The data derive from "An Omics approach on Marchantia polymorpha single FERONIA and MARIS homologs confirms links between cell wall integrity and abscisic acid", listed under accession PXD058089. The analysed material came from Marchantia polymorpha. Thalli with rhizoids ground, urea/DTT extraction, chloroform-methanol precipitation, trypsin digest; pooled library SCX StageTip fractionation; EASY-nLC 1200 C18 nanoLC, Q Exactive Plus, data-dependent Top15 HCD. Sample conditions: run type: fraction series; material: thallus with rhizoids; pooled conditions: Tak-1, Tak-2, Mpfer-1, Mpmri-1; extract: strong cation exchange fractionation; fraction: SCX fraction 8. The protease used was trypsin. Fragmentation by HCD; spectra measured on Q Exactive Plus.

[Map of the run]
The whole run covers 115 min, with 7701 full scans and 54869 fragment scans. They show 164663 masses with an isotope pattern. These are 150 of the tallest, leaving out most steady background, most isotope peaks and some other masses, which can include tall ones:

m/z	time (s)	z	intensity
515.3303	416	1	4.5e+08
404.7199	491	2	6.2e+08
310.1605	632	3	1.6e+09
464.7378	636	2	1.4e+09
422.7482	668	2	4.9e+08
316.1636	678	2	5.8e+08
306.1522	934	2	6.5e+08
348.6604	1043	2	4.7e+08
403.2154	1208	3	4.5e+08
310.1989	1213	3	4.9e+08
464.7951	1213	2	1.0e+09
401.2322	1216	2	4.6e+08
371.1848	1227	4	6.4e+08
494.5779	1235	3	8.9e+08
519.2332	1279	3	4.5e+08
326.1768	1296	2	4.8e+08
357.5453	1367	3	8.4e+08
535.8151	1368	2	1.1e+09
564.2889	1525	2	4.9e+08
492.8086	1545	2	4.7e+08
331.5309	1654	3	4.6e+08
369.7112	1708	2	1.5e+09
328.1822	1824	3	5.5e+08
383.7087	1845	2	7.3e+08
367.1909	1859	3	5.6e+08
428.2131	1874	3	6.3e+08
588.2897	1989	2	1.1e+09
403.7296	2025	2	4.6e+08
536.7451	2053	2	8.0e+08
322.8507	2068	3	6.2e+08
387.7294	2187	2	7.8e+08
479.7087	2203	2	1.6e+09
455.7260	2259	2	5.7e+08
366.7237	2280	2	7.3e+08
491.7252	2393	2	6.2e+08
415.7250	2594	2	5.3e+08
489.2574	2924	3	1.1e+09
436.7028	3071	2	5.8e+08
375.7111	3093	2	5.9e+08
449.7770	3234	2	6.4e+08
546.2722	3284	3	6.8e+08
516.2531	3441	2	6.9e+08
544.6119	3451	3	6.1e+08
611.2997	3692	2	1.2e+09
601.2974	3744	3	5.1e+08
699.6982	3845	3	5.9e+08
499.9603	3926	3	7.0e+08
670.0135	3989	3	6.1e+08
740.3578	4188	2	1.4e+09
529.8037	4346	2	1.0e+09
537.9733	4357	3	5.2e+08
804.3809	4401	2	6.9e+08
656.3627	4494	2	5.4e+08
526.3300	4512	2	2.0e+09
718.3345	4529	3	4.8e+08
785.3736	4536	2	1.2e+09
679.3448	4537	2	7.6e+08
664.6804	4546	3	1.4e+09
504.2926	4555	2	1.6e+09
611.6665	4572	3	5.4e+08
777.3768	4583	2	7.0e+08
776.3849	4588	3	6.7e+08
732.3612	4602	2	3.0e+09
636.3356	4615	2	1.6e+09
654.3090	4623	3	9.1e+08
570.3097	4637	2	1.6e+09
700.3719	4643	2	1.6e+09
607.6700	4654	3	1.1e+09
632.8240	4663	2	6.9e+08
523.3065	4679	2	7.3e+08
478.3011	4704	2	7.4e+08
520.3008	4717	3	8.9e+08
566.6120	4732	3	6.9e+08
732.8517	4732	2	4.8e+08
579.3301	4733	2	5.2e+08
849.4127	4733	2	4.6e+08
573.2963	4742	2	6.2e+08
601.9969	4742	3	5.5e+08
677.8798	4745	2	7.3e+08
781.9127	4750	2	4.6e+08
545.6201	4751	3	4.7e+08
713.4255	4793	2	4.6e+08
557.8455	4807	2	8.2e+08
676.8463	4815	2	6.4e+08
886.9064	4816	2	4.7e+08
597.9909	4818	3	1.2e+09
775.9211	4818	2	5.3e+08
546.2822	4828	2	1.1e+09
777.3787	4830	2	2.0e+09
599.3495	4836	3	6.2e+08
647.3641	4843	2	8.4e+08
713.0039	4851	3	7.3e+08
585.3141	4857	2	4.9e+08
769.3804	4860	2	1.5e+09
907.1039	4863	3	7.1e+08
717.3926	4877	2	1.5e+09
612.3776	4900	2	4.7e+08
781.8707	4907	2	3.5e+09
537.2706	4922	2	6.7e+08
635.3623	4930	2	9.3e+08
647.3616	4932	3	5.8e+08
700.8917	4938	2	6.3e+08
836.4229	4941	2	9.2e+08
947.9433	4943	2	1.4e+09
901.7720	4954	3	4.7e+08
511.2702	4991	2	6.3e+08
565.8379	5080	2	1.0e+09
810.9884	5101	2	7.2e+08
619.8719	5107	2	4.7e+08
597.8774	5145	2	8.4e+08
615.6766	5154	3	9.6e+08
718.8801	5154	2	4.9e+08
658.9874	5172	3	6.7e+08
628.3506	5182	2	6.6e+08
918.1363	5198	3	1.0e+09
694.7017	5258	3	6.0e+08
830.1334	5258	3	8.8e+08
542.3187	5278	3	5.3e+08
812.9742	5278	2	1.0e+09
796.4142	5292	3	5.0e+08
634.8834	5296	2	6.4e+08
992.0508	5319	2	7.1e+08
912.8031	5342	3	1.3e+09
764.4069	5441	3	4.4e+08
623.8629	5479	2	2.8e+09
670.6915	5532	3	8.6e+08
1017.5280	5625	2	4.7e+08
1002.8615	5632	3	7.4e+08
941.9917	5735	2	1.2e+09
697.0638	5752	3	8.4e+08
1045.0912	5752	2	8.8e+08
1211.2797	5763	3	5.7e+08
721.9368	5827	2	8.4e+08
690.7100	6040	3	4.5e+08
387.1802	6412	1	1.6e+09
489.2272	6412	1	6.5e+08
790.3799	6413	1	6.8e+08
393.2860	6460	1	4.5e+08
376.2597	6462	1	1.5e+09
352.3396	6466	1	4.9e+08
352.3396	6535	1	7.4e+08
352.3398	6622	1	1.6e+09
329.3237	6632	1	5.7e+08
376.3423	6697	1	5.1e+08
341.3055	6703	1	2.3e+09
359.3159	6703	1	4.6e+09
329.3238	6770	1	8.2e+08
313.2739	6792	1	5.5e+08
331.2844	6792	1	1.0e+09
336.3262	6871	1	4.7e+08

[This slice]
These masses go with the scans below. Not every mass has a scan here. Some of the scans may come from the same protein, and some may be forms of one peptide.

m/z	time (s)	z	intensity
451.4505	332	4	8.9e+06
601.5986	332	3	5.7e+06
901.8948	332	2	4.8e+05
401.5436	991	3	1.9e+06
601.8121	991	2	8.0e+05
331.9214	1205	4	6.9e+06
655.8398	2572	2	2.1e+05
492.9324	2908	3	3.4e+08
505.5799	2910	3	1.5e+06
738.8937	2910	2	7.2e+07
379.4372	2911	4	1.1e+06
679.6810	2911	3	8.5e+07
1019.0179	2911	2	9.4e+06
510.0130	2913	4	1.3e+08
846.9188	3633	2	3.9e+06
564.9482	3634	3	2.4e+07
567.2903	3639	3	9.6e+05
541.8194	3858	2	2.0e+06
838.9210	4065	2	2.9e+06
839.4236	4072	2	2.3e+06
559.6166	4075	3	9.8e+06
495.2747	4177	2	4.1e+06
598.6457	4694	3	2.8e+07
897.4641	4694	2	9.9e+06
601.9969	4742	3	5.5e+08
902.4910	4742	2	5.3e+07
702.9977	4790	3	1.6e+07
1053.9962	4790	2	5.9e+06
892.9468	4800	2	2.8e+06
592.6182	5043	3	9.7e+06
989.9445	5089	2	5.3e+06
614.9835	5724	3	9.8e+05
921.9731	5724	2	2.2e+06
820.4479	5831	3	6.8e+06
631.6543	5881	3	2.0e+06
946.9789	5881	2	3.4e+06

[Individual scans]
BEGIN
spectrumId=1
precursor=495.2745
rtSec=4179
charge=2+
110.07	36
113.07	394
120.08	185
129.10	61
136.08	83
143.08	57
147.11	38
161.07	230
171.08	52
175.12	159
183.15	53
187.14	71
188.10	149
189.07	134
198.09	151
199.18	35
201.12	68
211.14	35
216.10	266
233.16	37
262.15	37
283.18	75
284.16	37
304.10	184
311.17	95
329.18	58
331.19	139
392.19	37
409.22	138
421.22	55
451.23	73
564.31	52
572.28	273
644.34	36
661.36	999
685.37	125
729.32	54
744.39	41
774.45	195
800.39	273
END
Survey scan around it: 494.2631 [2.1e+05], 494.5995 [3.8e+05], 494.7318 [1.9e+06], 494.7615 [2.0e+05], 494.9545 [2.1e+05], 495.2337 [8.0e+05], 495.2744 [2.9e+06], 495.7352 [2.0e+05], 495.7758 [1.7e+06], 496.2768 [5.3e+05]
Assignments:
ion	m/z
imm. F	120.08
y1	175.12
LP-CO internal	183.15
a2	188.10
b2-H2O	198.09
LP internal	211.14
b2	216.10
b3-H2O	311.17
b3	329.18
y5 2+	331.19
y3	451.23
y4	564.31
y5-NH3	644.34
y5	661.36
y6	774.45
Peptide call: NTLPIFER (very high, 99%)
Protein: Chalcone synthase (AXG93_2964s1170, A0A176VIY9)
Probable co-eluting peptide: GMDLYFSR (2+), giving b2 189.07, y2 262.15, b3 304.10, y3 409.22, y4 572.28, y5 685.37, y6 800.39

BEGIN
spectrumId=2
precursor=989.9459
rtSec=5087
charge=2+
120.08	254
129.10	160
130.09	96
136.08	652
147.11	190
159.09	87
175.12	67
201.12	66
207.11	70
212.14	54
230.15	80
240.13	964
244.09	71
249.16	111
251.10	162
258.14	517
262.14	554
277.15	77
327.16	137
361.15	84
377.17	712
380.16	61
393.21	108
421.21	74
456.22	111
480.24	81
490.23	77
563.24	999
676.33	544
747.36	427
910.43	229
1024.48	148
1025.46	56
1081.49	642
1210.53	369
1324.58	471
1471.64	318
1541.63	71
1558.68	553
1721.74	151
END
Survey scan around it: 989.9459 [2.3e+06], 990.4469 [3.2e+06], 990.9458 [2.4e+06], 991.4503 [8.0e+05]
Assignments:
ion	m/z
imm. F	120.08
y1-H2O	129.10
y1-NH3	130.09
imm. Y	136.08
y1	147.11
imm. W	159.09
SI internal	201.12
a3	230.15
b3-H2O	240.13
NE internal	244.09
IY-CO internal	249.16
YS internal	251.10
b3	258.14
y2	262.14
IY internal	277.15
y3	377.17
a4	393.21
b4	421.21
b5-H2O	490.23
y4	563.24
y5	676.33
y6	747.36
y7	910.43
y8	1024.48
y9	1081.49
y10	1210.53
y11	1324.58
y12	1471.64
y13	1558.68
y14	1721.74
Peptide call: GSIYSFNEGNYALWDDK (very high, 99%)
Protein: fructose-bisphosphatase (AXG93_2015s1180, A0A176W444)

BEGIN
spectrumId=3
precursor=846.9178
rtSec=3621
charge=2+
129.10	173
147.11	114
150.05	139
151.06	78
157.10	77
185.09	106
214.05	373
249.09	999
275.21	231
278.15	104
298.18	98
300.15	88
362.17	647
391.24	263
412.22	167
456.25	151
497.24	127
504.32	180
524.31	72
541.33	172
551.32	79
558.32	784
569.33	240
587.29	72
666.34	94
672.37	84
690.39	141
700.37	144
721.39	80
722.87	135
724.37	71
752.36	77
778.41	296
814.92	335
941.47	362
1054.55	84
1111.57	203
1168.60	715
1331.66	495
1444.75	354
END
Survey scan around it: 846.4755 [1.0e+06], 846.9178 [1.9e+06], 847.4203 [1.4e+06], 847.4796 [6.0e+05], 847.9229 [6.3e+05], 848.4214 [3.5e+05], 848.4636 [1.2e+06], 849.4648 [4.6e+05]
Assignments:
ion	m/z
y1-H2O	129.10
y1	147.11
b2-CH4SO	185.09
b2	249.09
y2	275.21
b3-CH4SO	298.18
b3	362.17
PADK internal	412.22
IYGY internal	497.24
y5	558.32
y12 2+	666.34
y6	721.39
y13 2+	722.87
a7	724.37
b7	752.36
y7	778.41
prec-CH4SO 2+	814.92
y8	941.47
y9	1054.55
y10	1111.57
y11	1168.60
y12	1331.66
y13	1444.75
Peptide call: TM[+15.9949]LYGGIYGYPADKK (very high, 99%)
Protein: fructose-bisphosphatase (AXG93_2015s1180, A0A176W444)

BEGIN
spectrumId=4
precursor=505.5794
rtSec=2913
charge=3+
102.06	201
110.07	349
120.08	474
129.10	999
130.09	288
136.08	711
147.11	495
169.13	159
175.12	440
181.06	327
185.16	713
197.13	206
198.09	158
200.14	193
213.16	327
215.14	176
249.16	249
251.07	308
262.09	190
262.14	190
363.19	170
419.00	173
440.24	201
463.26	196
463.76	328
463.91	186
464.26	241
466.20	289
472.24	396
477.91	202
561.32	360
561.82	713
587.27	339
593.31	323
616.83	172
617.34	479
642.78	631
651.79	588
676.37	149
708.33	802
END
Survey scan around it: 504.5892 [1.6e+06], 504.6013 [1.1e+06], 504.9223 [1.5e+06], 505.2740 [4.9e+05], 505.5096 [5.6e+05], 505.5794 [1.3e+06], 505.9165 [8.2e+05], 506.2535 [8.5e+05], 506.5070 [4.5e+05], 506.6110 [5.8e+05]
Assignments:
ion	m/z
imm. E	102.06
imm. H	110.07
y1	175.12
a2	185.16
b2	213.16
y3	440.24
y7 2+	466.20
y9 2+	587.27
y10-H2O 2+	642.78
y10 2+	651.79
y11 2+	708.33
Peptide call: VLEIEPEQVHQR and a calcium ion in place of two protons (+37.947 Da), position not fixed by the fragments (high, 90%)
Protein: fructose-bisphosphatase (AXG93_2015s1180, A0A176W444)

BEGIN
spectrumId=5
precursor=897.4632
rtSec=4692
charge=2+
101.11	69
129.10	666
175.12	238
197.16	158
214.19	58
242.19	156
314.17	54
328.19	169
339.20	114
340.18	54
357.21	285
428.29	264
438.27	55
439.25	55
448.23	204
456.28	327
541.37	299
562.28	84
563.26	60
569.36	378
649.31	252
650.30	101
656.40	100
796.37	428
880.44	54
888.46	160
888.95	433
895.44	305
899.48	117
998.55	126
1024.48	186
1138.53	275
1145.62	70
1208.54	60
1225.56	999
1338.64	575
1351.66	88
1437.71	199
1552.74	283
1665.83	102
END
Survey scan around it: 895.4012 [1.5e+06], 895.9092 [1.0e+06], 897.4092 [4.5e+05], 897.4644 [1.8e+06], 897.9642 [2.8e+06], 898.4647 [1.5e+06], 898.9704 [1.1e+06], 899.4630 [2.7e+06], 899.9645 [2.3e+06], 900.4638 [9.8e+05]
Assignments:
ion	m/z
a1	101.11
y1	175.12
a2	214.19
b2	242.19
LDV internal	328.19
b3-H2O	339.20
b3-NH3	340.18
b3	357.21
a4	428.29
b4-H2O	438.27
b4-NH3	439.25
y3	448.23
b4	456.28
a5	541.37
y4	562.28
b5	569.36
y5	649.31
b6	656.40
y6	796.37
prec-H2O 2+	888.46
prec-NH3 2+	888.95
y7	895.44
b8	899.48
b9	998.55
y8	1024.48
y9	1138.53
b10	1145.62
y10-NH3	1208.54
y10	1225.56
y11	1338.64
y12	1437.71
y13	1552.74
y14	1665.83
Peptide call: KLDVISNEVFSNC[+57.0215]LR (very high, 99%)
Protein: fructose-bisphosphatase (AXG93_2015s1180, A0A176W444)

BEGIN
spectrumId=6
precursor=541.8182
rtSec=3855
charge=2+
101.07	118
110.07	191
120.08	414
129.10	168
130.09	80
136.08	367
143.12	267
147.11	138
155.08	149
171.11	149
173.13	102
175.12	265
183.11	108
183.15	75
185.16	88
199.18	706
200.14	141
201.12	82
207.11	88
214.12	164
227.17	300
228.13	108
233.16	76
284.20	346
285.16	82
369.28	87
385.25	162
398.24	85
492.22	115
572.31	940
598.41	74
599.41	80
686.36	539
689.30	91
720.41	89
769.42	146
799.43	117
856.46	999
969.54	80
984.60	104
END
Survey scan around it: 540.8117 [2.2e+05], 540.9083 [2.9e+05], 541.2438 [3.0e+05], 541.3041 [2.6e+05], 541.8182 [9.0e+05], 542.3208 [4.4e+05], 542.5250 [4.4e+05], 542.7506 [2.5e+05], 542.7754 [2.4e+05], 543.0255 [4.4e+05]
Assignments:
ion	m/z
LG-CO internal	143.12
LG internal	171.11
y1	175.12
a2	199.18
LN-CO internal	200.14
VN internal	214.12
b2	227.17
LN internal	228.13
b3	284.20
GLN internal	285.16
LGLN internal	398.24
y5	572.31
y6	686.36
y7	799.43
y8	856.46
y9	969.54
Peptide call: LLGLNPSVNR (very high, 99%)
Protein: Chalcone synthase (AXG93_2964s1170, A0A176VIY9)

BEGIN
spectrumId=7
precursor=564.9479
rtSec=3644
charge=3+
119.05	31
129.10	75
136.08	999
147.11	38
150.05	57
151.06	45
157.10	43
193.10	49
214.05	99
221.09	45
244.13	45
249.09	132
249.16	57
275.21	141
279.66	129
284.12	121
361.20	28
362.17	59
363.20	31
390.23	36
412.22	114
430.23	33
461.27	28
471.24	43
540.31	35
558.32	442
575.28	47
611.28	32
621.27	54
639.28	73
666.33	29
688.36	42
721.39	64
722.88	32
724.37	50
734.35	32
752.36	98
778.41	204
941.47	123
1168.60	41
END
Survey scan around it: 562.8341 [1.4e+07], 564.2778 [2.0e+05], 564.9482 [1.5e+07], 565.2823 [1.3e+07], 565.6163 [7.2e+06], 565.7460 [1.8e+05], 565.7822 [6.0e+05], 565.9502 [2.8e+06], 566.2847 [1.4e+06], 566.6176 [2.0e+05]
The same neutral mass as scan 3, at another charge and at about the same time. Recurring here: that scan's y2, y5, y6, y7, y8, y11, y12 2+ and y13 2+.
Assignments:
ion	m/z
y1-H2O	129.10
imm. Y	136.08
y1	147.11
a2	221.09
DK internal	244.13
b2	249.09
y2	275.21
y5 2+	279.66
PAD internal	284.12
y6 2+	361.20
b3	362.17
y3	390.23
PADK internal	412.22
y4	461.27
y8 2+	471.24
y5-H2O	540.31
y5	558.32
b6-CH4SO	575.28
a6	611.28
b6-H2O	621.27
b6	639.28
y12 2+	666.33
b7-CH4SO	688.36
y6	721.39
y13 2+	722.88
a7	724.37
b7-H2O	734.35
b7	752.36
y7	778.41
y8	941.47
y11	1168.60
Peptide call: TM[+15.9949]LYGGIYGYPADKK (very high, 99%)
Protein: fructose-bisphosphatase (AXG93_2015s1180, A0A176W444)

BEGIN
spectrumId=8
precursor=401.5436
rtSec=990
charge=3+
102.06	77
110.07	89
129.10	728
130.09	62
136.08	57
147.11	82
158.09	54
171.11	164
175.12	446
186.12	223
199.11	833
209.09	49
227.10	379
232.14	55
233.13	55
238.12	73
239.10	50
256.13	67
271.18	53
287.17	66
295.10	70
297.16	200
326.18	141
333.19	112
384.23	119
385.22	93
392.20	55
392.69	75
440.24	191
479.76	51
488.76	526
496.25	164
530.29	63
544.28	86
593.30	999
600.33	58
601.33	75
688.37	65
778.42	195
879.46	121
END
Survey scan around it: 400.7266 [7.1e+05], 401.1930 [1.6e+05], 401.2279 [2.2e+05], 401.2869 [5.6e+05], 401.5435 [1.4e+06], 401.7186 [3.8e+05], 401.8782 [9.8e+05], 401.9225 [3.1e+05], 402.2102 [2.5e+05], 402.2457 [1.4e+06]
Assignments:
ion	m/z
imm. E	102.06
imm. Y	136.08
y1-NH3	158.09
y1	175.12
GK internal	186.12
a2	199.11
b2-H2O	209.09
b2	227.10
PTG-H2O internal	238.12
PTG internal	256.13
TGK internal	287.17
y5 2+	297.16
y9 3+	326.18
y3	333.19
PTGK internal	384.23
y8 2+	440.24
y9-H2O 2+	479.76
y9 2+	488.76
y4	496.25
y10-H2O 2+	544.28
y5	593.30
y7	778.42
y8	879.46
Peptide call: PEPTGKPYSAR (very high, 99%)
Protein: fructose-bisphosphatase (AXG93_2015s1180, A0A176W444)

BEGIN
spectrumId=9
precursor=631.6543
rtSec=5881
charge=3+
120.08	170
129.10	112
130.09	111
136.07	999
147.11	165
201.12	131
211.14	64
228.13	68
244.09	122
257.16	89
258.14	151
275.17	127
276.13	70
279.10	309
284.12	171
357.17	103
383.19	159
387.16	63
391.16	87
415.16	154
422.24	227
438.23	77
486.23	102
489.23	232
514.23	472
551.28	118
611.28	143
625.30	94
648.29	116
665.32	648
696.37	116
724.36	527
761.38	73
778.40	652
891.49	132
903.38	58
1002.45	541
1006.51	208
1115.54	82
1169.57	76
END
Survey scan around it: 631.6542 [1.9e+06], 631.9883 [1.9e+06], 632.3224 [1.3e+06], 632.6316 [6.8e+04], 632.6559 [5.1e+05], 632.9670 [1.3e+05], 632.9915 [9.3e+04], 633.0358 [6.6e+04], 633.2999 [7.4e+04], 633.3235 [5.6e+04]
Assignments:
ion	m/z
imm. F	120.08
y1-H2O	129.10
y1-NH3	130.09
imm. Y	136.07
y1	147.11
PL internal	211.14
LN internal	228.13
NE internal	244.09
y2-H2O	257.16
y2-NH3	258.14
y2	275.17
FQ internal	276.13
YD internal	279.10
PAD internal	284.12
LNE internal	357.17
b4	383.19
NEF internal	391.16
PADM internal	415.16
y3	422.24
a5	486.23
PLYD internal	489.23
b5	514.23
y4	551.28
b6	611.28
PADMPL internal	625.30
y5-NH3	648.29
y5	665.32
a7	696.37
b7	724.36
y6-NH3	761.38
y6	778.40
y7	891.49
b9	1002.45
y8	1006.51
b10	1115.54
y9	1169.57
Peptide call: VPADMPLYDILNEFQK (very high, 98%)
Protein: CNNM transmembrane domain-containing protein (AXG93_1406s1080, A0A176W2T7)

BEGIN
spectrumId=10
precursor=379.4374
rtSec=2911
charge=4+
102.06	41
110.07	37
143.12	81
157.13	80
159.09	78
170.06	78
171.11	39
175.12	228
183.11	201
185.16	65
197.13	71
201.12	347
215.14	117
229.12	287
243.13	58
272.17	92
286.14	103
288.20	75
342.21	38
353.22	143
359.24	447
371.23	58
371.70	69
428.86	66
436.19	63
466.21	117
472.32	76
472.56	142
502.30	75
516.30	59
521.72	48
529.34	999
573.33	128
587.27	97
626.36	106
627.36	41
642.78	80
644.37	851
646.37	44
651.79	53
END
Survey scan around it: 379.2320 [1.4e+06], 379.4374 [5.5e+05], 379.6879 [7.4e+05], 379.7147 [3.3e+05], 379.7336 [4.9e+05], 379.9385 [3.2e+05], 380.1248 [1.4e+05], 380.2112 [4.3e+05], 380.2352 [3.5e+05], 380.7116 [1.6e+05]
Assignments:
ion	m/z
imm. E	102.06
imm. H	110.07
y1	175.12
a2	185.16
y7 2+	466.21
y11 3+	472.56
y8-H2O 2+	521.72
y9 2+	587.27
y10-H2O 2+	642.78
y10 2+	651.79
Peptide call: VLEIEPEQVHQR with a calcium ion in place of two protons (+37.947 Da) (unlocalised) (low, 40%)
Protein: fructose-bisphosphatase (AXG93_2015s1180, A0A176W444), if the peptide is right

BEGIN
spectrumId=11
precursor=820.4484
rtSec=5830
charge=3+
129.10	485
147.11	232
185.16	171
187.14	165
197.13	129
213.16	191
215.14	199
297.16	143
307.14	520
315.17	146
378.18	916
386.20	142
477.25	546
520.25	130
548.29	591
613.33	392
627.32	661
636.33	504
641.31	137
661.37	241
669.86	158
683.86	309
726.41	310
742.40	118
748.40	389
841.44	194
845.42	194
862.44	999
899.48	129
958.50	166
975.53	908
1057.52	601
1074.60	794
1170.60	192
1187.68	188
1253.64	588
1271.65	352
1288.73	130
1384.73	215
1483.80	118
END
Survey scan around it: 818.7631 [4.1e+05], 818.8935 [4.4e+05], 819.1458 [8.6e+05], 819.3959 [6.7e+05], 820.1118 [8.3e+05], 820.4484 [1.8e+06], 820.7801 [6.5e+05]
Assignments:
ion	m/z
y1-H2O	129.10
y1	147.11
VI-CO internal	185.16
LT-CO internal	187.14
LT-H2O internal	197.13
VI internal	213.16
LT internal	215.14
LNS-H2O internal	297.16
y2	307.14
LNS internal	315.17
y3	378.18
b3	386.20
y4	477.25
b10-H2O 2+	520.25
y5	548.29
b6	613.33
b12-H2O 2+	627.32
b12 2+	636.33
y6	661.37
b13-H2O 2+	683.86
b7	726.41
b14 2+	742.40
y7	748.40
b8	841.44
y8-NH3	845.42
y8	862.44
b17 2+	899.48
y9-NH3	958.50
y9	975.53
b10	1057.52
y10	1074.60
b11	1170.60
y11	1187.68
b12-H2O	1253.64
b12	1271.65
y12	1288.73
b13	1384.73
b14	1483.80
Peptide call: KEQAGVIDSELTIVLNSIAVAC[+57.0215]K with an M+1 precursor (very high, 99%)
Protein: fructose-bisphosphatase (AXG93_2015s1180, A0A176W444)

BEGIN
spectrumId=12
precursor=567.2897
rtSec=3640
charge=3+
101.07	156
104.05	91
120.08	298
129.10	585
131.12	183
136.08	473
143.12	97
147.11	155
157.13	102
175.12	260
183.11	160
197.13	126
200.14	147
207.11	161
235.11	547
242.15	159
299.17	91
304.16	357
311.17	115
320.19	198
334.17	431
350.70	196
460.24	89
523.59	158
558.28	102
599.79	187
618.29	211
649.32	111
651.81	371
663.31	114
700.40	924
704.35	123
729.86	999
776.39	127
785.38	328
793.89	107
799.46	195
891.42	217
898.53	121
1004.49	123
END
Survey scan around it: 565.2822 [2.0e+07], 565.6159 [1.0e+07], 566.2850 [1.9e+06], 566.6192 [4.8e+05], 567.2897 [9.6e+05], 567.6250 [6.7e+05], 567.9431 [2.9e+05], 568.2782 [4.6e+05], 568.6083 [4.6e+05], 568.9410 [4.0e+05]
Assignments:
ion	m/z
imm. Q	101.07
y1	175.12
b2	242.15
b3	299.17
y11 2+	651.81
y13 2+	729.86
y14-NH3 2+	785.38
y14 2+	793.89
Peptide call: LQGVGLEEDEDLARR (moderate, 75%)
Protein: Uncharacterized protein (AXG93_3049s1000, A0A176VI04), if the peptide is right

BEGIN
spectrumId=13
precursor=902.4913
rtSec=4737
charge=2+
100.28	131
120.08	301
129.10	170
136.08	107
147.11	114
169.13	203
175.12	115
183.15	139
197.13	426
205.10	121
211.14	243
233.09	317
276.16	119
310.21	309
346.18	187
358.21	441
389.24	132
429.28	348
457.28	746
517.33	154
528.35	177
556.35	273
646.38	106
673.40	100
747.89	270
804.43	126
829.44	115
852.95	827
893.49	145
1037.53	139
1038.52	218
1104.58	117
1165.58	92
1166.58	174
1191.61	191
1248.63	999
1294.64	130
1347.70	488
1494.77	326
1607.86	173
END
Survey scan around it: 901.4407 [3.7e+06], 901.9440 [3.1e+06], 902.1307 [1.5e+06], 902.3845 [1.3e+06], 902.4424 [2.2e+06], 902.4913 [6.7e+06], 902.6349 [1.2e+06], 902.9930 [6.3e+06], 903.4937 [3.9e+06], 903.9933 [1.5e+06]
Assignments:
ion	m/z
imm. F	120.08
y1-H2O	129.10
y1	147.11
a2	169.13
PL-CO internal	183.15
b2	197.13
PL internal	211.14
y2	276.16
b3	310.21
PLF internal	358.21
y3	389.24
a4	429.28
b4	457.28
y4	517.33
a5	528.35
b5	556.35
y5	646.38
y13 2+	747.89
y14 2+	804.43
b15 2+	829.44
y15 2+	852.95
prec-H2O 2+	893.49
y9	1104.58
y10	1191.61
y11	1248.63
y12	1347.70
y13	1494.77
y14	1607.86
Peptide call: VPLFVGSTEEVEKLEK (very high, 99%)
Protein: fructose-bisphosphatase (AXG93_2015s1180, A0A176W444)

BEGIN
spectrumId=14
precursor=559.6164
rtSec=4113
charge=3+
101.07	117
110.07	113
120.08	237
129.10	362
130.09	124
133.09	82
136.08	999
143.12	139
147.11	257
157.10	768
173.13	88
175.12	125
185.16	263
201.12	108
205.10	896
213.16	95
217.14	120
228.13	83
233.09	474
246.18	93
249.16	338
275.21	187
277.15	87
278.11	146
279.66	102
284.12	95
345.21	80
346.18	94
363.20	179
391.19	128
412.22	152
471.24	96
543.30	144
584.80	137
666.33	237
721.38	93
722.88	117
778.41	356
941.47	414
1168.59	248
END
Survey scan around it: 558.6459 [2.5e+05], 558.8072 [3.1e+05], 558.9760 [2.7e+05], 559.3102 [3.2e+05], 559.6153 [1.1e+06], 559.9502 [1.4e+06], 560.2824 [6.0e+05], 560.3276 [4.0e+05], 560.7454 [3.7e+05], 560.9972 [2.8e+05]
Compared with scan 3, this peptide measures about 15.99 Da lighter. Shared peaks include that scan's y1, y2, y6, y7, y8, y11, y12 2+ and y13 2+. Moved by the same mass: that scan's b2 to 233.09, b3 to 346.18.
Assignments:
ion	m/z
y1-H2O	129.10
y1-NH3	130.09
imm. Y	136.08
y1	147.11
a2	205.10
GGI internal	228.13
b2	233.09
LY-CO internal	249.16
y2	275.21
LY internal	277.15
YGG internal	278.11
y5 2+	279.66
PAD internal	284.12
b3	346.18
LYGG internal	391.19
PADK internal	412.22
y8 2+	471.24
y11 2+	584.80
y12 2+	666.33
y6	721.38
y13 2+	722.88
y7	778.41
y8	941.47
y11	1168.59
Peptide call: TMLYGGIYGYPADKK (very high, 99%)
Protein: fructose-bisphosphatase (AXG93_2015s1180, A0A176W444)

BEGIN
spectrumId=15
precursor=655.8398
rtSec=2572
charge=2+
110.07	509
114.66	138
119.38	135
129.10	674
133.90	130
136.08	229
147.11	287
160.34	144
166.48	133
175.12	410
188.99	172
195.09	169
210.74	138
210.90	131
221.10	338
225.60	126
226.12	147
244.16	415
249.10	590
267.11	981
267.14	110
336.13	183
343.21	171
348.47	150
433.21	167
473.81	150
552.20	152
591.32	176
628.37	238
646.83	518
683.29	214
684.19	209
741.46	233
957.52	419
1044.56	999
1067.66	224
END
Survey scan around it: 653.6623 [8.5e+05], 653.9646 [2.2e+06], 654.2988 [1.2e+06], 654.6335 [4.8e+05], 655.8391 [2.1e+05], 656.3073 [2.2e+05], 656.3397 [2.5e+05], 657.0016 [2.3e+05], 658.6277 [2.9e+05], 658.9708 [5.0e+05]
Assignments:
ion	m/z
imm. H	110.07
y1	175.12
b2-H2O	249.10
b2	267.11
b3-H2O	336.13
y3	343.21
b5-H2O	552.20
y11 2+	591.32
y6	628.37
prec-H2O 2+	646.83
b6	683.29
y7	741.46
y9	957.52
y10	1044.56
Peptide call: EHSSELTLAAPR (very high, 99%)
Protein: Uncharacterized protein (AXG93_2145s1480, A0A176VYG4)

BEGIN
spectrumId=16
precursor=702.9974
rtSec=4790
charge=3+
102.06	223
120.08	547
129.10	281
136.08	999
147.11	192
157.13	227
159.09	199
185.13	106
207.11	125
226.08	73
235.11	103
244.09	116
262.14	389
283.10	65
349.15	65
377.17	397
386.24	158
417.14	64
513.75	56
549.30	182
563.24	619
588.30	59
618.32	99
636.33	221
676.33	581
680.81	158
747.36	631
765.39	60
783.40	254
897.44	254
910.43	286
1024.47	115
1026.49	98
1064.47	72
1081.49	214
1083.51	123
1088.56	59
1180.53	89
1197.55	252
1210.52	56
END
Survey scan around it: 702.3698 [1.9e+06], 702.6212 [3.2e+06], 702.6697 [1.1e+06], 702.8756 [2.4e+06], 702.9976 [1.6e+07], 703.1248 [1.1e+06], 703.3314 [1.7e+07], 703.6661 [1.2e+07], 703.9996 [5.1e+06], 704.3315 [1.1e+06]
Relative to scan 2, the neutral mass is about 128.09 Da heavier. Shared peaks include that scan's y2, y3, y4, y5, y6, y7, y8 and y9. Moved by the same mass: that scan's b3 to 386.24 (b4 here), b4 to 549.30 (b5 here).
Assignments:
ion	m/z
imm. E	102.06
imm. F	120.08
y1-H2O	129.10
imm. Y	136.08
y1	147.11
AL-CO internal	157.13
imm. W	159.09
AL internal	185.13
SF-CO internal	207.11
NE-H2O internal	226.08
SF internal	235.11
NE internal	244.09
y2	262.14
SFN internal	349.15
y3	377.17
b4	386.24
WDD internal	417.14
b9 2+	513.75
b5	549.30
y4	563.24
b6-H2O	618.32
b6	636.33
y5	676.33
b12 2+	680.81
y6	747.36
b7-H2O	765.39
b7	783.40
b8	897.44
y7	910.43
y8	1024.47
b9	1026.49
y9-NH3	1064.47
y9	1081.49
b10	1083.51
b11-NH3	1180.53
b11	1197.55
Peptide call: KGSIYSFNEGNYALWDDK (very high, 99%)
Protein: fructose-bisphosphatase (AXG93_2015s1180, A0A176W444)

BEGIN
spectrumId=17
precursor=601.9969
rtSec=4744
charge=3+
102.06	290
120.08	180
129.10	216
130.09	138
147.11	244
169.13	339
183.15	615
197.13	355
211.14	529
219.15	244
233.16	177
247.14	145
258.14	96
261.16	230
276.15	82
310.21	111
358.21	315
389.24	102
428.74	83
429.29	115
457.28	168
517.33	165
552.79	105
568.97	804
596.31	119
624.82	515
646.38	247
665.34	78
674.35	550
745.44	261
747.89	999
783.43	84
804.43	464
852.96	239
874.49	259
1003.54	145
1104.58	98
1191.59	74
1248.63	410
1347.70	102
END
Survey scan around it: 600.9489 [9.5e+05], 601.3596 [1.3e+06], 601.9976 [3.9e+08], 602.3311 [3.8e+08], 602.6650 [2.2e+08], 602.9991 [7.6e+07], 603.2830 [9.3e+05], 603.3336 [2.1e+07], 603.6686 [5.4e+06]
Same neutral mass as scan 13, at another charge and at about the same time. Shared peaks include that scan's y4, y5, y9, y11, y12, y13 2+, y14 2+ and y15 2+.
Assignments:
ion	m/z
imm. E	102.06
imm. F	120.08
y1-H2O	129.10
y1-NH3	130.09
y1	147.11
a2	169.13
PL-CO internal	183.15
b2	197.13
PL internal	211.14
FV-CO internal	219.15
LF-CO internal	233.16
FV internal	247.14
y2-H2O	258.14
LF internal	261.16
y2	276.15
b3	310.21
PLF internal	358.21
y3	389.24
y7-H2O 2+	428.74
a4	429.29
b4	457.28
y4	517.33
y9 2+	552.79
y15 3+	568.97
y10 2+	596.31
y11 2+	624.82
y5	646.38
y12-H2O 2+	665.34
y12 2+	674.35
y6	745.44
y13 2+	747.89
b8-H2O	783.43
y14 2+	804.43
y15 2+	852.96
y7	874.49
y8	1003.54
y9	1104.58
y11	1248.63
y12	1347.70
Peptide call: VPLFVGSTEEVEKLEK (very high, 99%)
Protein: fructose-bisphosphatase (AXG93_2015s1180, A0A176W444)

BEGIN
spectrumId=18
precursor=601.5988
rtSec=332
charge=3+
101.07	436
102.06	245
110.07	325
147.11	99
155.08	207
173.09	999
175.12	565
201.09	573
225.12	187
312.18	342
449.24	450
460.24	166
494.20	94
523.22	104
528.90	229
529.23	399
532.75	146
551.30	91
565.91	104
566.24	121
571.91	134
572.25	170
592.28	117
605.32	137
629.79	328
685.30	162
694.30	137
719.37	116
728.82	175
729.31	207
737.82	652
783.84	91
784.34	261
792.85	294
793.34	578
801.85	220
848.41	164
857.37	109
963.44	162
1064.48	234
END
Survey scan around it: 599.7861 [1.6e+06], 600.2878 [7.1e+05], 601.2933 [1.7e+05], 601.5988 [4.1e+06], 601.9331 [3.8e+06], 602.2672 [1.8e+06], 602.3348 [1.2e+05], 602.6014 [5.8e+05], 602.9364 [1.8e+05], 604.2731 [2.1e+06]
Assignments:
ion	m/z
imm. Q	101.07
imm. E	102.06
imm. H	110.07
a2	173.09
y1	175.12
b2	201.09
y3 2+	225.12
y2	312.18
y3	449.24
y9 2+	532.75
y10-H2O 2+	592.28
y5	605.32
y11 2+	629.79
y12-H2O 2+	685.30
y12 2+	694.30
y6	719.37
y13-H2O 2+	728.82
y13-NH3 2+	729.31
y13 2+	737.82
y14-H2O 2+	792.85
y14-NH3 2+	793.34
y14 2+	801.85
y7	848.41
y15-H2O 2+	857.37
y8	963.44
y9	1064.48
Peptide call: AEQSEGHTDENGVHHR (very high, 99%)
Protein: CNNM transmembrane domain-containing protein (AXG93_1406s1080, A0A176W2T7)

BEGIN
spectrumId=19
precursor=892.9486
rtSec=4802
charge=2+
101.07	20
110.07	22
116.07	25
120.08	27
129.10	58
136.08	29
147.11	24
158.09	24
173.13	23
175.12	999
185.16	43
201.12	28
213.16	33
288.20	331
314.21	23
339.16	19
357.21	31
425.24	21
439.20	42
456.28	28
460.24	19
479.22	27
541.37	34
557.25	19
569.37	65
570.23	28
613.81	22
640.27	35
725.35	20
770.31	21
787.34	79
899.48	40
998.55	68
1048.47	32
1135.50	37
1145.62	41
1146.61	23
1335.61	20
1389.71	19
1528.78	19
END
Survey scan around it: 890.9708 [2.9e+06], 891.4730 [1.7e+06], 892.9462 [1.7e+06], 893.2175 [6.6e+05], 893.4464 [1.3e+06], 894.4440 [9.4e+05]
Relative to scan 5, the neutral mass is about 9.03 Da lighter. Recurring here: that scan's b3, b4, b5, b8, b9, b10 and y1. Moved by the same mass: that scan's y3 to 439.20, y5 to 640.27, y6 to 787.34.
Assignments:
ion	m/z
imm. F	120.08
y1-NH3	158.09
IS-CO internal	173.13
y1	175.12
VI-CO internal	185.16
IS internal	201.12
VI internal	213.16
y2	288.20
b3	357.21
y3	439.20
b4	456.28
a5	541.37
b5	569.37
y5	640.27
y6-NH3	770.31
y6	787.34
b8	899.48
b9	998.55
b10	1145.62
Peptide call: KLDVISNEVFSNC[+47.9847]LR (high, 90%)
Protein: fructose-bisphosphatase (AXG93_2015s1180, A0A176W444)

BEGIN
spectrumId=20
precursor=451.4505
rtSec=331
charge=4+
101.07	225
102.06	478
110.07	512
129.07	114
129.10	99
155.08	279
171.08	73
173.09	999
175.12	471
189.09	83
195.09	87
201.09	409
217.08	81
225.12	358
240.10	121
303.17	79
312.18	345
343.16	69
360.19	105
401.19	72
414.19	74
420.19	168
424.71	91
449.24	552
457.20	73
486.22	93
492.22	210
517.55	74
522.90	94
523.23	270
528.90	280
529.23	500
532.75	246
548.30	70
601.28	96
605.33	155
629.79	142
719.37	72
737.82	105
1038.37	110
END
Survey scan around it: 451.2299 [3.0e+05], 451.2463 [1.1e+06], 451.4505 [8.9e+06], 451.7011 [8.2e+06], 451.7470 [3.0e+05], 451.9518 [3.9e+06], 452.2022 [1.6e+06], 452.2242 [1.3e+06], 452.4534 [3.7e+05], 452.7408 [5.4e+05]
The same neutral mass as scan 18, at another charge and at about the same time. The peaks in common include scan 18's y2, y3, y3 2+, y5, y6, y9 2+, y11 2+ and y13 2+.
Assignments:
ion	m/z
imm. Q	101.07
imm. E	102.06
imm. H	110.07
a2	173.09
y1	175.12
SE-CO internal	189.09
GH internal	195.09
b2	201.09
SE internal	217.08
y3 2+	225.12
y5 2+	303.17
y2	312.18
y6 2+	360.19
y10 3+	401.19
y11 3+	420.19
y7 2+	424.71
y3	449.24
y13 3+	492.22
y9 2+	532.75
y4	548.30
y10 2+	601.28
y5	605.33
y11 2+	629.79
y6	719.37
y13 2+	737.82
Peptide call: AEQSEGHTDENGVHHR (very high, 99%)
Protein: CNNM transmembrane domain-containing protein (AXG93_1406s1080, A0A176W2T7)

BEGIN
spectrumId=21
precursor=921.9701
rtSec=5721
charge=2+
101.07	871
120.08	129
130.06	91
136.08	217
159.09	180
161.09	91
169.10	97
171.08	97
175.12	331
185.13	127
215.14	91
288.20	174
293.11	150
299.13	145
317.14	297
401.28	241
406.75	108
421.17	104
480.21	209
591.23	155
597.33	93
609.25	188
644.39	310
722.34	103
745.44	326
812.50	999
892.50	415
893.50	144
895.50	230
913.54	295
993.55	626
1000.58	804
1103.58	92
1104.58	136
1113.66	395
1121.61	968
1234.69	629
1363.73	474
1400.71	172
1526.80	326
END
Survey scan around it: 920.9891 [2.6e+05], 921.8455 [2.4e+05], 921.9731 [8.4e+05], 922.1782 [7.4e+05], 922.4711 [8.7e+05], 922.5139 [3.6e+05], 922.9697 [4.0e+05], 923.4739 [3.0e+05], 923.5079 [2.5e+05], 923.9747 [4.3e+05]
Assignments:
ion	m/z
imm. Q	101.07
imm. F	120.08
imm. Y	136.08
imm. W	159.09
a2	161.09
b2-H2O	171.08
y1	175.12
y2	288.20
YE internal	293.11
b3-H2O	299.13
b3	317.14
y3	401.28
QYE internal	421.17
b4	480.21
b5-H2O	591.23
b5	609.25
y5	644.39
b6	722.34
y6	745.44
y7	892.50
y8	993.55
y9-H2O	1103.58
y9-NH3	1104.58
y9	1121.61
y10	1234.69
y11	1363.73
y12	1526.80
Peptide call: TSQYEIQTFTGWLLR (very high, 99%)
Protein: fructose-bisphosphatase (AXG93_2015s1180, A0A176W444)

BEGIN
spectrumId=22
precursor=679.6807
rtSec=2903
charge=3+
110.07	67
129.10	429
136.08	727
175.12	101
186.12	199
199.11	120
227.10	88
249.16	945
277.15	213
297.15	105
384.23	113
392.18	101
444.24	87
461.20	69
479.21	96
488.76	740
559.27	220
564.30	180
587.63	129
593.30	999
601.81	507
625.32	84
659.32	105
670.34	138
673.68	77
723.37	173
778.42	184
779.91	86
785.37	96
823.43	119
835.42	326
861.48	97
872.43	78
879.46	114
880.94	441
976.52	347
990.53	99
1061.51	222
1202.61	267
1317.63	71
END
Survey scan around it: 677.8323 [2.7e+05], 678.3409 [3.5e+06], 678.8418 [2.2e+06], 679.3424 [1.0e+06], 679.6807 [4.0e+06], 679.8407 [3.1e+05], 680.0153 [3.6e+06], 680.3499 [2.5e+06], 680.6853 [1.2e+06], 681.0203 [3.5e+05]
Compared with scan 8, this peptide measures about 834.41 Da heavier. The peaks in common include that scan's y1, y5, y5 2+, y7, y8 and y9 2+. Shifted by that mass: that scan's b2 to 1061.51 (b9 here).
Assignments:
ion	m/z
imm. Y	136.08
y1	175.12
GK internal	186.12
PT internal	199.11
PE internal	227.10
a2	249.16
b2	277.15
y5 2+	297.15
PTGK internal	384.23
b3	392.18
DSLK internal	444.24
b4-H2O	461.20
b4	479.21
y9 2+	488.76
y16 3+	587.63
y5	593.30
y11 2+	601.81
y17 3+	625.32
y12 2+	659.32
prec-H2O 3+	673.68
y13 2+	723.37
y7	778.42
y14 2+	779.91
y15 2+	823.43
b7	835.42
y16-NH3 2+	872.43
y8	879.46
y16 2+	880.94
y9	976.52
b9	1061.51
y11	1202.61
y12	1317.63
Peptide call: YIDSLKDPEPTGKPYSAR (very high, 99%)
Protein: fructose-bisphosphatase (AXG93_2015s1180, A0A176W444)

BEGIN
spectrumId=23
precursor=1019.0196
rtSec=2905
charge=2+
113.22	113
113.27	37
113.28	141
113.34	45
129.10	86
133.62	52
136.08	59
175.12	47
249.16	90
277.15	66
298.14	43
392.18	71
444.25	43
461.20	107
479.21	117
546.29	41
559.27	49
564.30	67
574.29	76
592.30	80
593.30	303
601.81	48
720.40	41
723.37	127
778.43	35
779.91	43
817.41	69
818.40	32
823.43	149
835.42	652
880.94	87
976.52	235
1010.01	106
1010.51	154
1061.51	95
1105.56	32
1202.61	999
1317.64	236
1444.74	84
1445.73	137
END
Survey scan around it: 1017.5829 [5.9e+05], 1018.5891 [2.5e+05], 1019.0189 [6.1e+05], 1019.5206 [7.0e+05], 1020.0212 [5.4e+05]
The same neutral mass as scan 22, at another charge and at about the same time. Recurring here: scan 22's y9, y11, y11 2+, y12, y13 2+, y14 2+, y15 2+ and y16 2+.
Assignments:
ion	m/z
imm. Y	136.08
y1	175.12
a2	249.16
b2	277.15
b3	392.18
DSLK internal	444.25
b4-H2O	461.20
b4	479.21
a5	564.30
b5-H2O	574.29
b5	592.30
y5	593.30
y11 2+	601.81
b6	720.40
y13 2+	723.37
y14 2+	779.91
b7-H2O	817.41
y15 2+	823.43
b7	835.42
y16 2+	880.94
y9	976.52
prec-H2O 2+	1010.01
prec-NH3 2+	1010.51
b9	1061.51
y10	1105.56
y11	1202.61
y12	1317.64
y13	1445.73
Peptide call: YIDSLKDPEPTGKPYSAR (very high, 99%)
Protein: fructose-bisphosphatase (AXG93_2015s1180, A0A176W444)

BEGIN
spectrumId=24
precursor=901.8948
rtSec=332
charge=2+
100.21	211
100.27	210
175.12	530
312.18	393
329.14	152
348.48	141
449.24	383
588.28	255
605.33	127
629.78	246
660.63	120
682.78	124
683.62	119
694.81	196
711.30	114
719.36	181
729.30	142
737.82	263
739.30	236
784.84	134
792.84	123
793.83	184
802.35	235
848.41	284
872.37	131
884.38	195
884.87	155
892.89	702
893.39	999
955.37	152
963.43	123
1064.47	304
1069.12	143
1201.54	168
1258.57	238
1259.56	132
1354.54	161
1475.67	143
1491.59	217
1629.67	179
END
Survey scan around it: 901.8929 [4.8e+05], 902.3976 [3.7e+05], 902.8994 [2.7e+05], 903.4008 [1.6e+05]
Same neutral mass as scan 18, at another charge and at about the same time. The peaks in common include scan 18's y3, y5, y6, y7, y8, y9, y11 2+ and y13 2+.
Assignments:
ion	m/z
y1	175.12
y2	312.18
b3	329.14
y3	449.24
y5	605.33
y11 2+	629.78
a7	711.30
y6	719.36
y13-NH3 2+	729.30
y13 2+	737.82
b7	739.30
y14-H2O 2+	792.84
y7	848.41
prec-H2O 2+	892.89
prec-NH3 2+	893.39
b9	955.37
y8	963.43
y9	1064.47
y10	1201.54
y11	1258.57
b13	1354.54
b14	1491.59
Peptide call: AEQSEGHTDENGVHHR (very high, 99%)
Protein: CNNM transmembrane domain-containing protein (AXG93_1406s1080, A0A176W2T7)

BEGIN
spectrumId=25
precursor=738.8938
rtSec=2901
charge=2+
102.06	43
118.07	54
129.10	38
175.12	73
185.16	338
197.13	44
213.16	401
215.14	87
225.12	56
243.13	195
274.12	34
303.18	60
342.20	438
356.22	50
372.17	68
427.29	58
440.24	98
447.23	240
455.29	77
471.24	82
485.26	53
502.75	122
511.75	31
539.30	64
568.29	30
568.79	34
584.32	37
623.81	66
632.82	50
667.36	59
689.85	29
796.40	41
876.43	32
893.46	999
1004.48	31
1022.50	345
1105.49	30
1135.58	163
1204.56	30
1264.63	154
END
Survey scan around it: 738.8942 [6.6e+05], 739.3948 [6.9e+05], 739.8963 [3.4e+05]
Compared with scan 4, this peptide measures about 37.94 Da lighter. Recurring here: scan 4's b2, y1 and y3. Shifted by that mass, divided by the ion's charge: scan 4's y7 2+ to 447.23, y9 2+ to 568.29, y10 2+ to 632.82.
Assignments:
ion	m/z
imm. E	102.06
y1	175.12
a2	185.16
b2	213.16
LE-CO internal	215.14
LE-H2O internal	225.12
LE internal	243.13
y2	303.18
b3	342.20
LEI internal	356.22
EIE internal	372.17
a4	427.29
y3	440.24
y7 2+	447.23
b4	455.29
y8-H2O 2+	502.75
y8 2+	511.75
y4	539.30
y9 2+	568.29
y9 2+ isotope	568.79
b5	584.32
y10-H2O 2+	623.81
y10 2+	632.82
y5	667.36
y6	796.40
y7-NH3	876.43
y7	893.46
y8-H2O	1004.48
y8	1022.50
y9	1135.58
y10	1264.63
Peptide call: VLEIEPEQVHQR (very high, 99%)
Protein: fructose-bisphosphatase (AXG93_2015s1180, A0A176W444)

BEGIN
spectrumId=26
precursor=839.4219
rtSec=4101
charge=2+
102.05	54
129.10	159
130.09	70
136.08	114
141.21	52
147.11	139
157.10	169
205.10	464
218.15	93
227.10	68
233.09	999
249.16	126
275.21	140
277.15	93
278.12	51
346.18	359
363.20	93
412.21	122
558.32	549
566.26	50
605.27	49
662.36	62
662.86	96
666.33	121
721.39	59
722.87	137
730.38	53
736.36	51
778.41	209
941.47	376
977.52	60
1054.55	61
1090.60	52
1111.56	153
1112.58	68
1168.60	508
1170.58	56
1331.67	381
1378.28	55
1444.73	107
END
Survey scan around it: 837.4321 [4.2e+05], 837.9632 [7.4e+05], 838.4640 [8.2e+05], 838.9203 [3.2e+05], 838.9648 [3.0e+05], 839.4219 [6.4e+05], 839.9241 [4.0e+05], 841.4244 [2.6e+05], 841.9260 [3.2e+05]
Assignments:
ion	m/z
y1-H2O	129.10
y1-NH3	130.09
imm. Y	136.08
y1	147.11
a2	205.10
b2	233.09
LY-CO internal	249.16
y2	275.21
LY internal	277.15
b3	346.18
PADK internal	412.21
y5	558.32
b5	566.26
b6-H2O	605.27
y12 2+	666.33
y6	721.39
y13 2+	722.87
b7	736.36
y7	778.41
y8	941.47
y9	1054.55
y11	1168.60
y12	1331.67
y13	1444.73
Peptide call: TMLYGGIYGYPADKK with an M+1 precursor (very high, 99%)
Protein: fructose-bisphosphatase (AXG93_2015s1180, A0A176W444)

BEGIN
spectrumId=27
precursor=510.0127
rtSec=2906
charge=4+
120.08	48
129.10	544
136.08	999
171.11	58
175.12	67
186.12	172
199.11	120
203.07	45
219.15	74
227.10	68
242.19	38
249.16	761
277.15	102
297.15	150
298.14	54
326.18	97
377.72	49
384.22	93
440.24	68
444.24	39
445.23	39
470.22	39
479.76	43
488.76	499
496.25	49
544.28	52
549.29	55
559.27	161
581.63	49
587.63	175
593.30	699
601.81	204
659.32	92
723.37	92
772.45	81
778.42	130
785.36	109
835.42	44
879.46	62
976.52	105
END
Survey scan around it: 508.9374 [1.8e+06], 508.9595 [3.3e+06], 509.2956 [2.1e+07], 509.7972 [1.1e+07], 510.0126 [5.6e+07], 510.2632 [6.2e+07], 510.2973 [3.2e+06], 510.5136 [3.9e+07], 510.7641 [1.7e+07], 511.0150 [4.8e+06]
The same neutral mass as scan 22, at another charge and at about the same time. Shared peaks include that scan's y7, y8, y9, y9 2+, y11 2+, y12 2+, y13 2+ and y16 3+.
Assignments:
ion	m/z
imm. Y	136.08
PT-CO internal	171.11
y1	175.12
GK internal	186.12
PT internal	199.11
DS internal	203.07
PE internal	227.10
LK internal	242.19
a2	249.16
b2	277.15
y5 2+	297.15
y9 3+	326.18
PTGK internal	384.22
y8 2+	440.24
DSLK internal	444.24
KDPE internal	470.22
y9-H2O 2+	479.76
y9 2+	488.76
y4	496.25
y10-H2O 2+	544.28
y15 3+	549.29
y16 3+	587.63
y5	593.30
y11 2+	601.81
y12 2+	659.32
y13 2+	723.37
y7	778.42
b7	835.42
y8	879.46
y9	976.52
Peptide call: YIDSLKDPEPTGKPYSAR (very high, 99%)
Protein: fructose-bisphosphatase (AXG93_2015s1180, A0A176W444)

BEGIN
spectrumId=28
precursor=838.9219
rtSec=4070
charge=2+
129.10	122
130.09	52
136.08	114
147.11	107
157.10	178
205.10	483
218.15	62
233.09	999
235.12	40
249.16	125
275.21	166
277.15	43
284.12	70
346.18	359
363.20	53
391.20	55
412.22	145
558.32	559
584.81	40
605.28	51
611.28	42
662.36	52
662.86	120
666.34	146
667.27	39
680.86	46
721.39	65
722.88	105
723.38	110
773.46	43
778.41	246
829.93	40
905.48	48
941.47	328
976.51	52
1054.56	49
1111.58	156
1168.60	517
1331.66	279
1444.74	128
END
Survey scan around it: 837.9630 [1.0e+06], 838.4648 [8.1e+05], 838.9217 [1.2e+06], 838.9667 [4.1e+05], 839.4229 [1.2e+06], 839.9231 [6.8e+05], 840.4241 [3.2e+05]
Same neutral mass as scan 14, in a different charge state. Recurring here: scan 14's y2, y6, y7, y8, y11, y11 2+, y12 2+ and y13 2+.
Assignments:
ion	m/z
y1-H2O	129.10
y1-NH3	130.09
imm. Y	136.08
y1	147.11
a2	205.10
b2	233.09
LY-CO internal	249.16
y2	275.21
LY internal	277.15
PAD internal	284.12
b3	346.18
LYGG internal	391.20
PADK internal	412.22
y5	558.32
y11 2+	584.81
b6-H2O	605.28
y12 2+	666.34
y6	721.39
y13 2+	722.88
y13 2+ isotope	723.38
y7	778.41
y8	941.47
y9	1054.56
y10	1111.58
y11	1168.60
y12	1331.66
y13	1444.74
Peptide call: TMLYGGIYGYPADKK (very high, 99%)
Protein: fructose-bisphosphatase (AXG93_2015s1180, A0A176W444)

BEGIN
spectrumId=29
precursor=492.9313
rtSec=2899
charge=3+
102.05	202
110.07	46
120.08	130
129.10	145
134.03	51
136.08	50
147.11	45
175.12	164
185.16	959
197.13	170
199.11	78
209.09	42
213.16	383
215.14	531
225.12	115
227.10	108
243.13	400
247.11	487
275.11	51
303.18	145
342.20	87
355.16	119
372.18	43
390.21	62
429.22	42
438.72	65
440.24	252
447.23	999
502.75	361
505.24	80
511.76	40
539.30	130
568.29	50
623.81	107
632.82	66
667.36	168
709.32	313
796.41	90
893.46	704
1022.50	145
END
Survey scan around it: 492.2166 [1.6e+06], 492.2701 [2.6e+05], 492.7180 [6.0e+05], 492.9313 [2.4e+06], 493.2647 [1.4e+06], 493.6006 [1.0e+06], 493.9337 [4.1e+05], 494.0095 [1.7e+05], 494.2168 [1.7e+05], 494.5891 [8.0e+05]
Same neutral mass as scan 25, at another charge and at about the same time. The peaks in common include that scan's y5, y6, y7, y7 2+, y8, y8 2+, y9 2+ and y10 2+.
Assignments:
ion	m/z
imm. E	102.05
imm. H	110.07
y1	175.12
a2	185.16
EP-CO internal	199.11
EP-H2O internal	209.09
b2	213.16
LE-CO internal	215.14
LE-H2O internal	225.12
EP internal	227.10
LE internal	243.13
y2	303.18
b3	342.20
PEQ internal	355.16
EIE internal	372.18
y7-NH3 2+	438.72
y3	440.24
y7 2+	447.23
y8-H2O 2+	502.75
y8 2+	511.76
y4	539.30
y9 2+	568.29
y10-H2O 2+	623.81
y10 2+	632.82
y5	667.36
y6	796.41
y7	893.46
y8	1022.50
Peptide call: VLEIEPEQVHQR (very high, 99%)
Protein: fructose-bisphosphatase (AXG93_2015s1180, A0A176W444)

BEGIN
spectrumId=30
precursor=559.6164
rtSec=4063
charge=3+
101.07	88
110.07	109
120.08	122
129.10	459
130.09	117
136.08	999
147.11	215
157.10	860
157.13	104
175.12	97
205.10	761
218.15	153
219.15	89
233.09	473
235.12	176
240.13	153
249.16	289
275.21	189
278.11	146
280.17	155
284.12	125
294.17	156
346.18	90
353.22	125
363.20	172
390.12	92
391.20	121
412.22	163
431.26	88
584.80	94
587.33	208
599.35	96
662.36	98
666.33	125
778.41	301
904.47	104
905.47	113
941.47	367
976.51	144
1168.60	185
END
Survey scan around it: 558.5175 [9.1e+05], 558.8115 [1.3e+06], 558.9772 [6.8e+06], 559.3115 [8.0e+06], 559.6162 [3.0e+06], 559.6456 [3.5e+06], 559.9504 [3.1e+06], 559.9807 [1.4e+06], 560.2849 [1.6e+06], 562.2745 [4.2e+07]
The same precursor as scan 14. Shared peaks include scan 14's b3, y1, y2, y7, y8, y11, y11 2+ and y12 2+.
Assignments:
ion	m/z
y1-H2O	129.10
y1-NH3	130.09
imm. Y	136.08
y1	147.11
a2	205.10
b2	233.09
y2	275.21
YGG internal	278.11
PAD internal	284.12
b3	346.18
LYGG internal	391.20
PADK internal	412.22
y11 2+	584.80
y12 2+	666.33
y7	778.41
y8	941.47
y11	1168.60
Peptide call: TMLYGGIYGYPADKK (very high, 99%)
Protein: fructose-bisphosphatase (AXG93_2015s1180, A0A176W444)

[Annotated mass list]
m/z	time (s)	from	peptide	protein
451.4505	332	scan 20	AEQSEGHTDENGVHHR	CNNM transmembrane domain-containing protein (A0A176W2T7)
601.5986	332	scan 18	AEQSEGHTDENGVHHR	CNNM transmembrane domain-containing protein (A0A176W2T7)
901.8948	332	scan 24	AEQSEGHTDENGVHHR	CNNM transmembrane domain-containing protein (A0A176W2T7)
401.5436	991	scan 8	PEPTGKPYSAR	fructose-bisphosphatase (A0A176W444)
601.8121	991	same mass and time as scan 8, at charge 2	PEPTGKPYSAR	fructose-bisphosphatase (A0A176W444)
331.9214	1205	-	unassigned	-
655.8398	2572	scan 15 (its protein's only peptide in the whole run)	EHSSELTLAAPR	Uncharacterized protein (A0A176VYG4) (rests on one peptide)
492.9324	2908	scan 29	VLEIEPEQVHQR	fructose-bisphosphatase (A0A176W444)
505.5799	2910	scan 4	VLEIEPEQVHQR and a calcium ion in place of two protons (+37.947 Da), position not fixed by the fragments	fructose-bisphosphatase (A0A176W444)
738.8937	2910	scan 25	VLEIEPEQVHQR	fructose-bisphosphatase (A0A176W444)
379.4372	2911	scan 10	VLEIEPEQVHQR and a calcium ion in place of two protons (+37.947 Da), position not fixed by the fragments (only a guess)	fructose-bisphosphatase (A0A176W444), if the peptide is right
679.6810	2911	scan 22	YIDSLKDPEPTGKPYSAR	fructose-bisphosphatase (A0A176W444)
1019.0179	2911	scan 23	YIDSLKDPEPTGKPYSAR	fructose-bisphosphatase (A0A176W444)
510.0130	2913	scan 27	YIDSLKDPEPTGKPYSAR	fructose-bisphosphatase (A0A176W444)
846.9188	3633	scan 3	TM[+15.9949]LYGGIYGYPADKK	fructose-bisphosphatase (A0A176W444)
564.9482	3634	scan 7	TM[+15.9949]LYGGIYGYPADKK	fructose-bisphosphatase (A0A176W444)
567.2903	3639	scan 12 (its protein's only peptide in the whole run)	LQGVGLEEDEDLARR (uncertain)	Uncharacterized protein (A0A176VI04), if the peptide is right (rests on one peptide)
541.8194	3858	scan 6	LLGLNPSVNR	Chalcone synthase (A0A176VIY9)
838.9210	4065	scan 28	TMLYGGIYGYPADKK	fructose-bisphosphatase (A0A176W444)
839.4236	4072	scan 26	TMLYGGIYGYPADKK with an M+1 precursor	fructose-bisphosphatase (A0A176W444)
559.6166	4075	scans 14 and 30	TMLYGGIYGYPADKK	fructose-bisphosphatase (A0A176W444)
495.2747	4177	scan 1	NTLPIFER	Chalcone synthase (A0A176VIY9)
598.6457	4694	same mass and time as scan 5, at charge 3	KLDVISNEVFSNC[+57.0215]LR	fructose-bisphosphatase (A0A176W444)
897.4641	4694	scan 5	KLDVISNEVFSNC[+57.0215]LR	fructose-bisphosphatase (A0A176W444)
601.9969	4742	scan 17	VPLFVGSTEEVEKLEK	fructose-bisphosphatase (A0A176W444)
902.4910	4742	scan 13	VPLFVGSTEEVEKLEK	fructose-bisphosphatase (A0A176W444)
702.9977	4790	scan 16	KGSIYSFNEGNYALWDDK	fructose-bisphosphatase (A0A176W444)
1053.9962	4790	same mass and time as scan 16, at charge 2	KGSIYSFNEGNYALWDDK	fructose-bisphosphatase (A0A176W444)
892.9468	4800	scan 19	KLDVISNEVFSNC[+47.9847]LR	fructose-bisphosphatase (A0A176W444)
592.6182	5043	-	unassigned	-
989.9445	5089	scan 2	GSIYSFNEGNYALWDDK	fructose-bisphosphatase (A0A176W444)
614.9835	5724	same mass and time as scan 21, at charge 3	TSQYEIQTFTGWLLR	fructose-bisphosphatase (A0A176W444)
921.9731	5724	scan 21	TSQYEIQTFTGWLLR	fructose-bisphosphatase (A0A176W444)
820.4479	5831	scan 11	KEQAGVIDSELTIVLNSIAVAC[+57.0215]K with an M+1 precursor	fructose-bisphosphatase (A0A176W444)
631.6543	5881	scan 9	VPADMPLYDILNEFQK	CNNM transmembrane domain-containing protein (A0A176W2T7)
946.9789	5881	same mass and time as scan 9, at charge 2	VPADMPLYDILNEFQK	CNNM transmembrane domain-containing protein (A0A176W2T7)

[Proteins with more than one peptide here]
- Scans 1 and 6: 2 peptides of Chalcone synthase (AXG93_2964s1170, A0A176VIY9). These scans cover residues 143-152 and 274-281 of its 388 residues.
- Scans 2, 3, 4, 5, 7, 8, 11, 13, 14, 16, 17, 19, 21, 22, 23, 25, 26, 27, 28, 29 and 30: 10 peptides of fructose-bisphosphatase (AXG93_2015s1180, A0A176W444). These scans cover residues 89-126, 156-170, 303-320, 324-341, 353-367 and 400-427 of its 431 residues. Scan 10 may belong here too.
- Scans 9, 18, 20 and 24: 2 peptides of CNNM transmembrane domain-containing protein (AXG93_1406s1080, A0A176W2T7). These scans cover residues 291-306 and 384-399 of its 527 residues.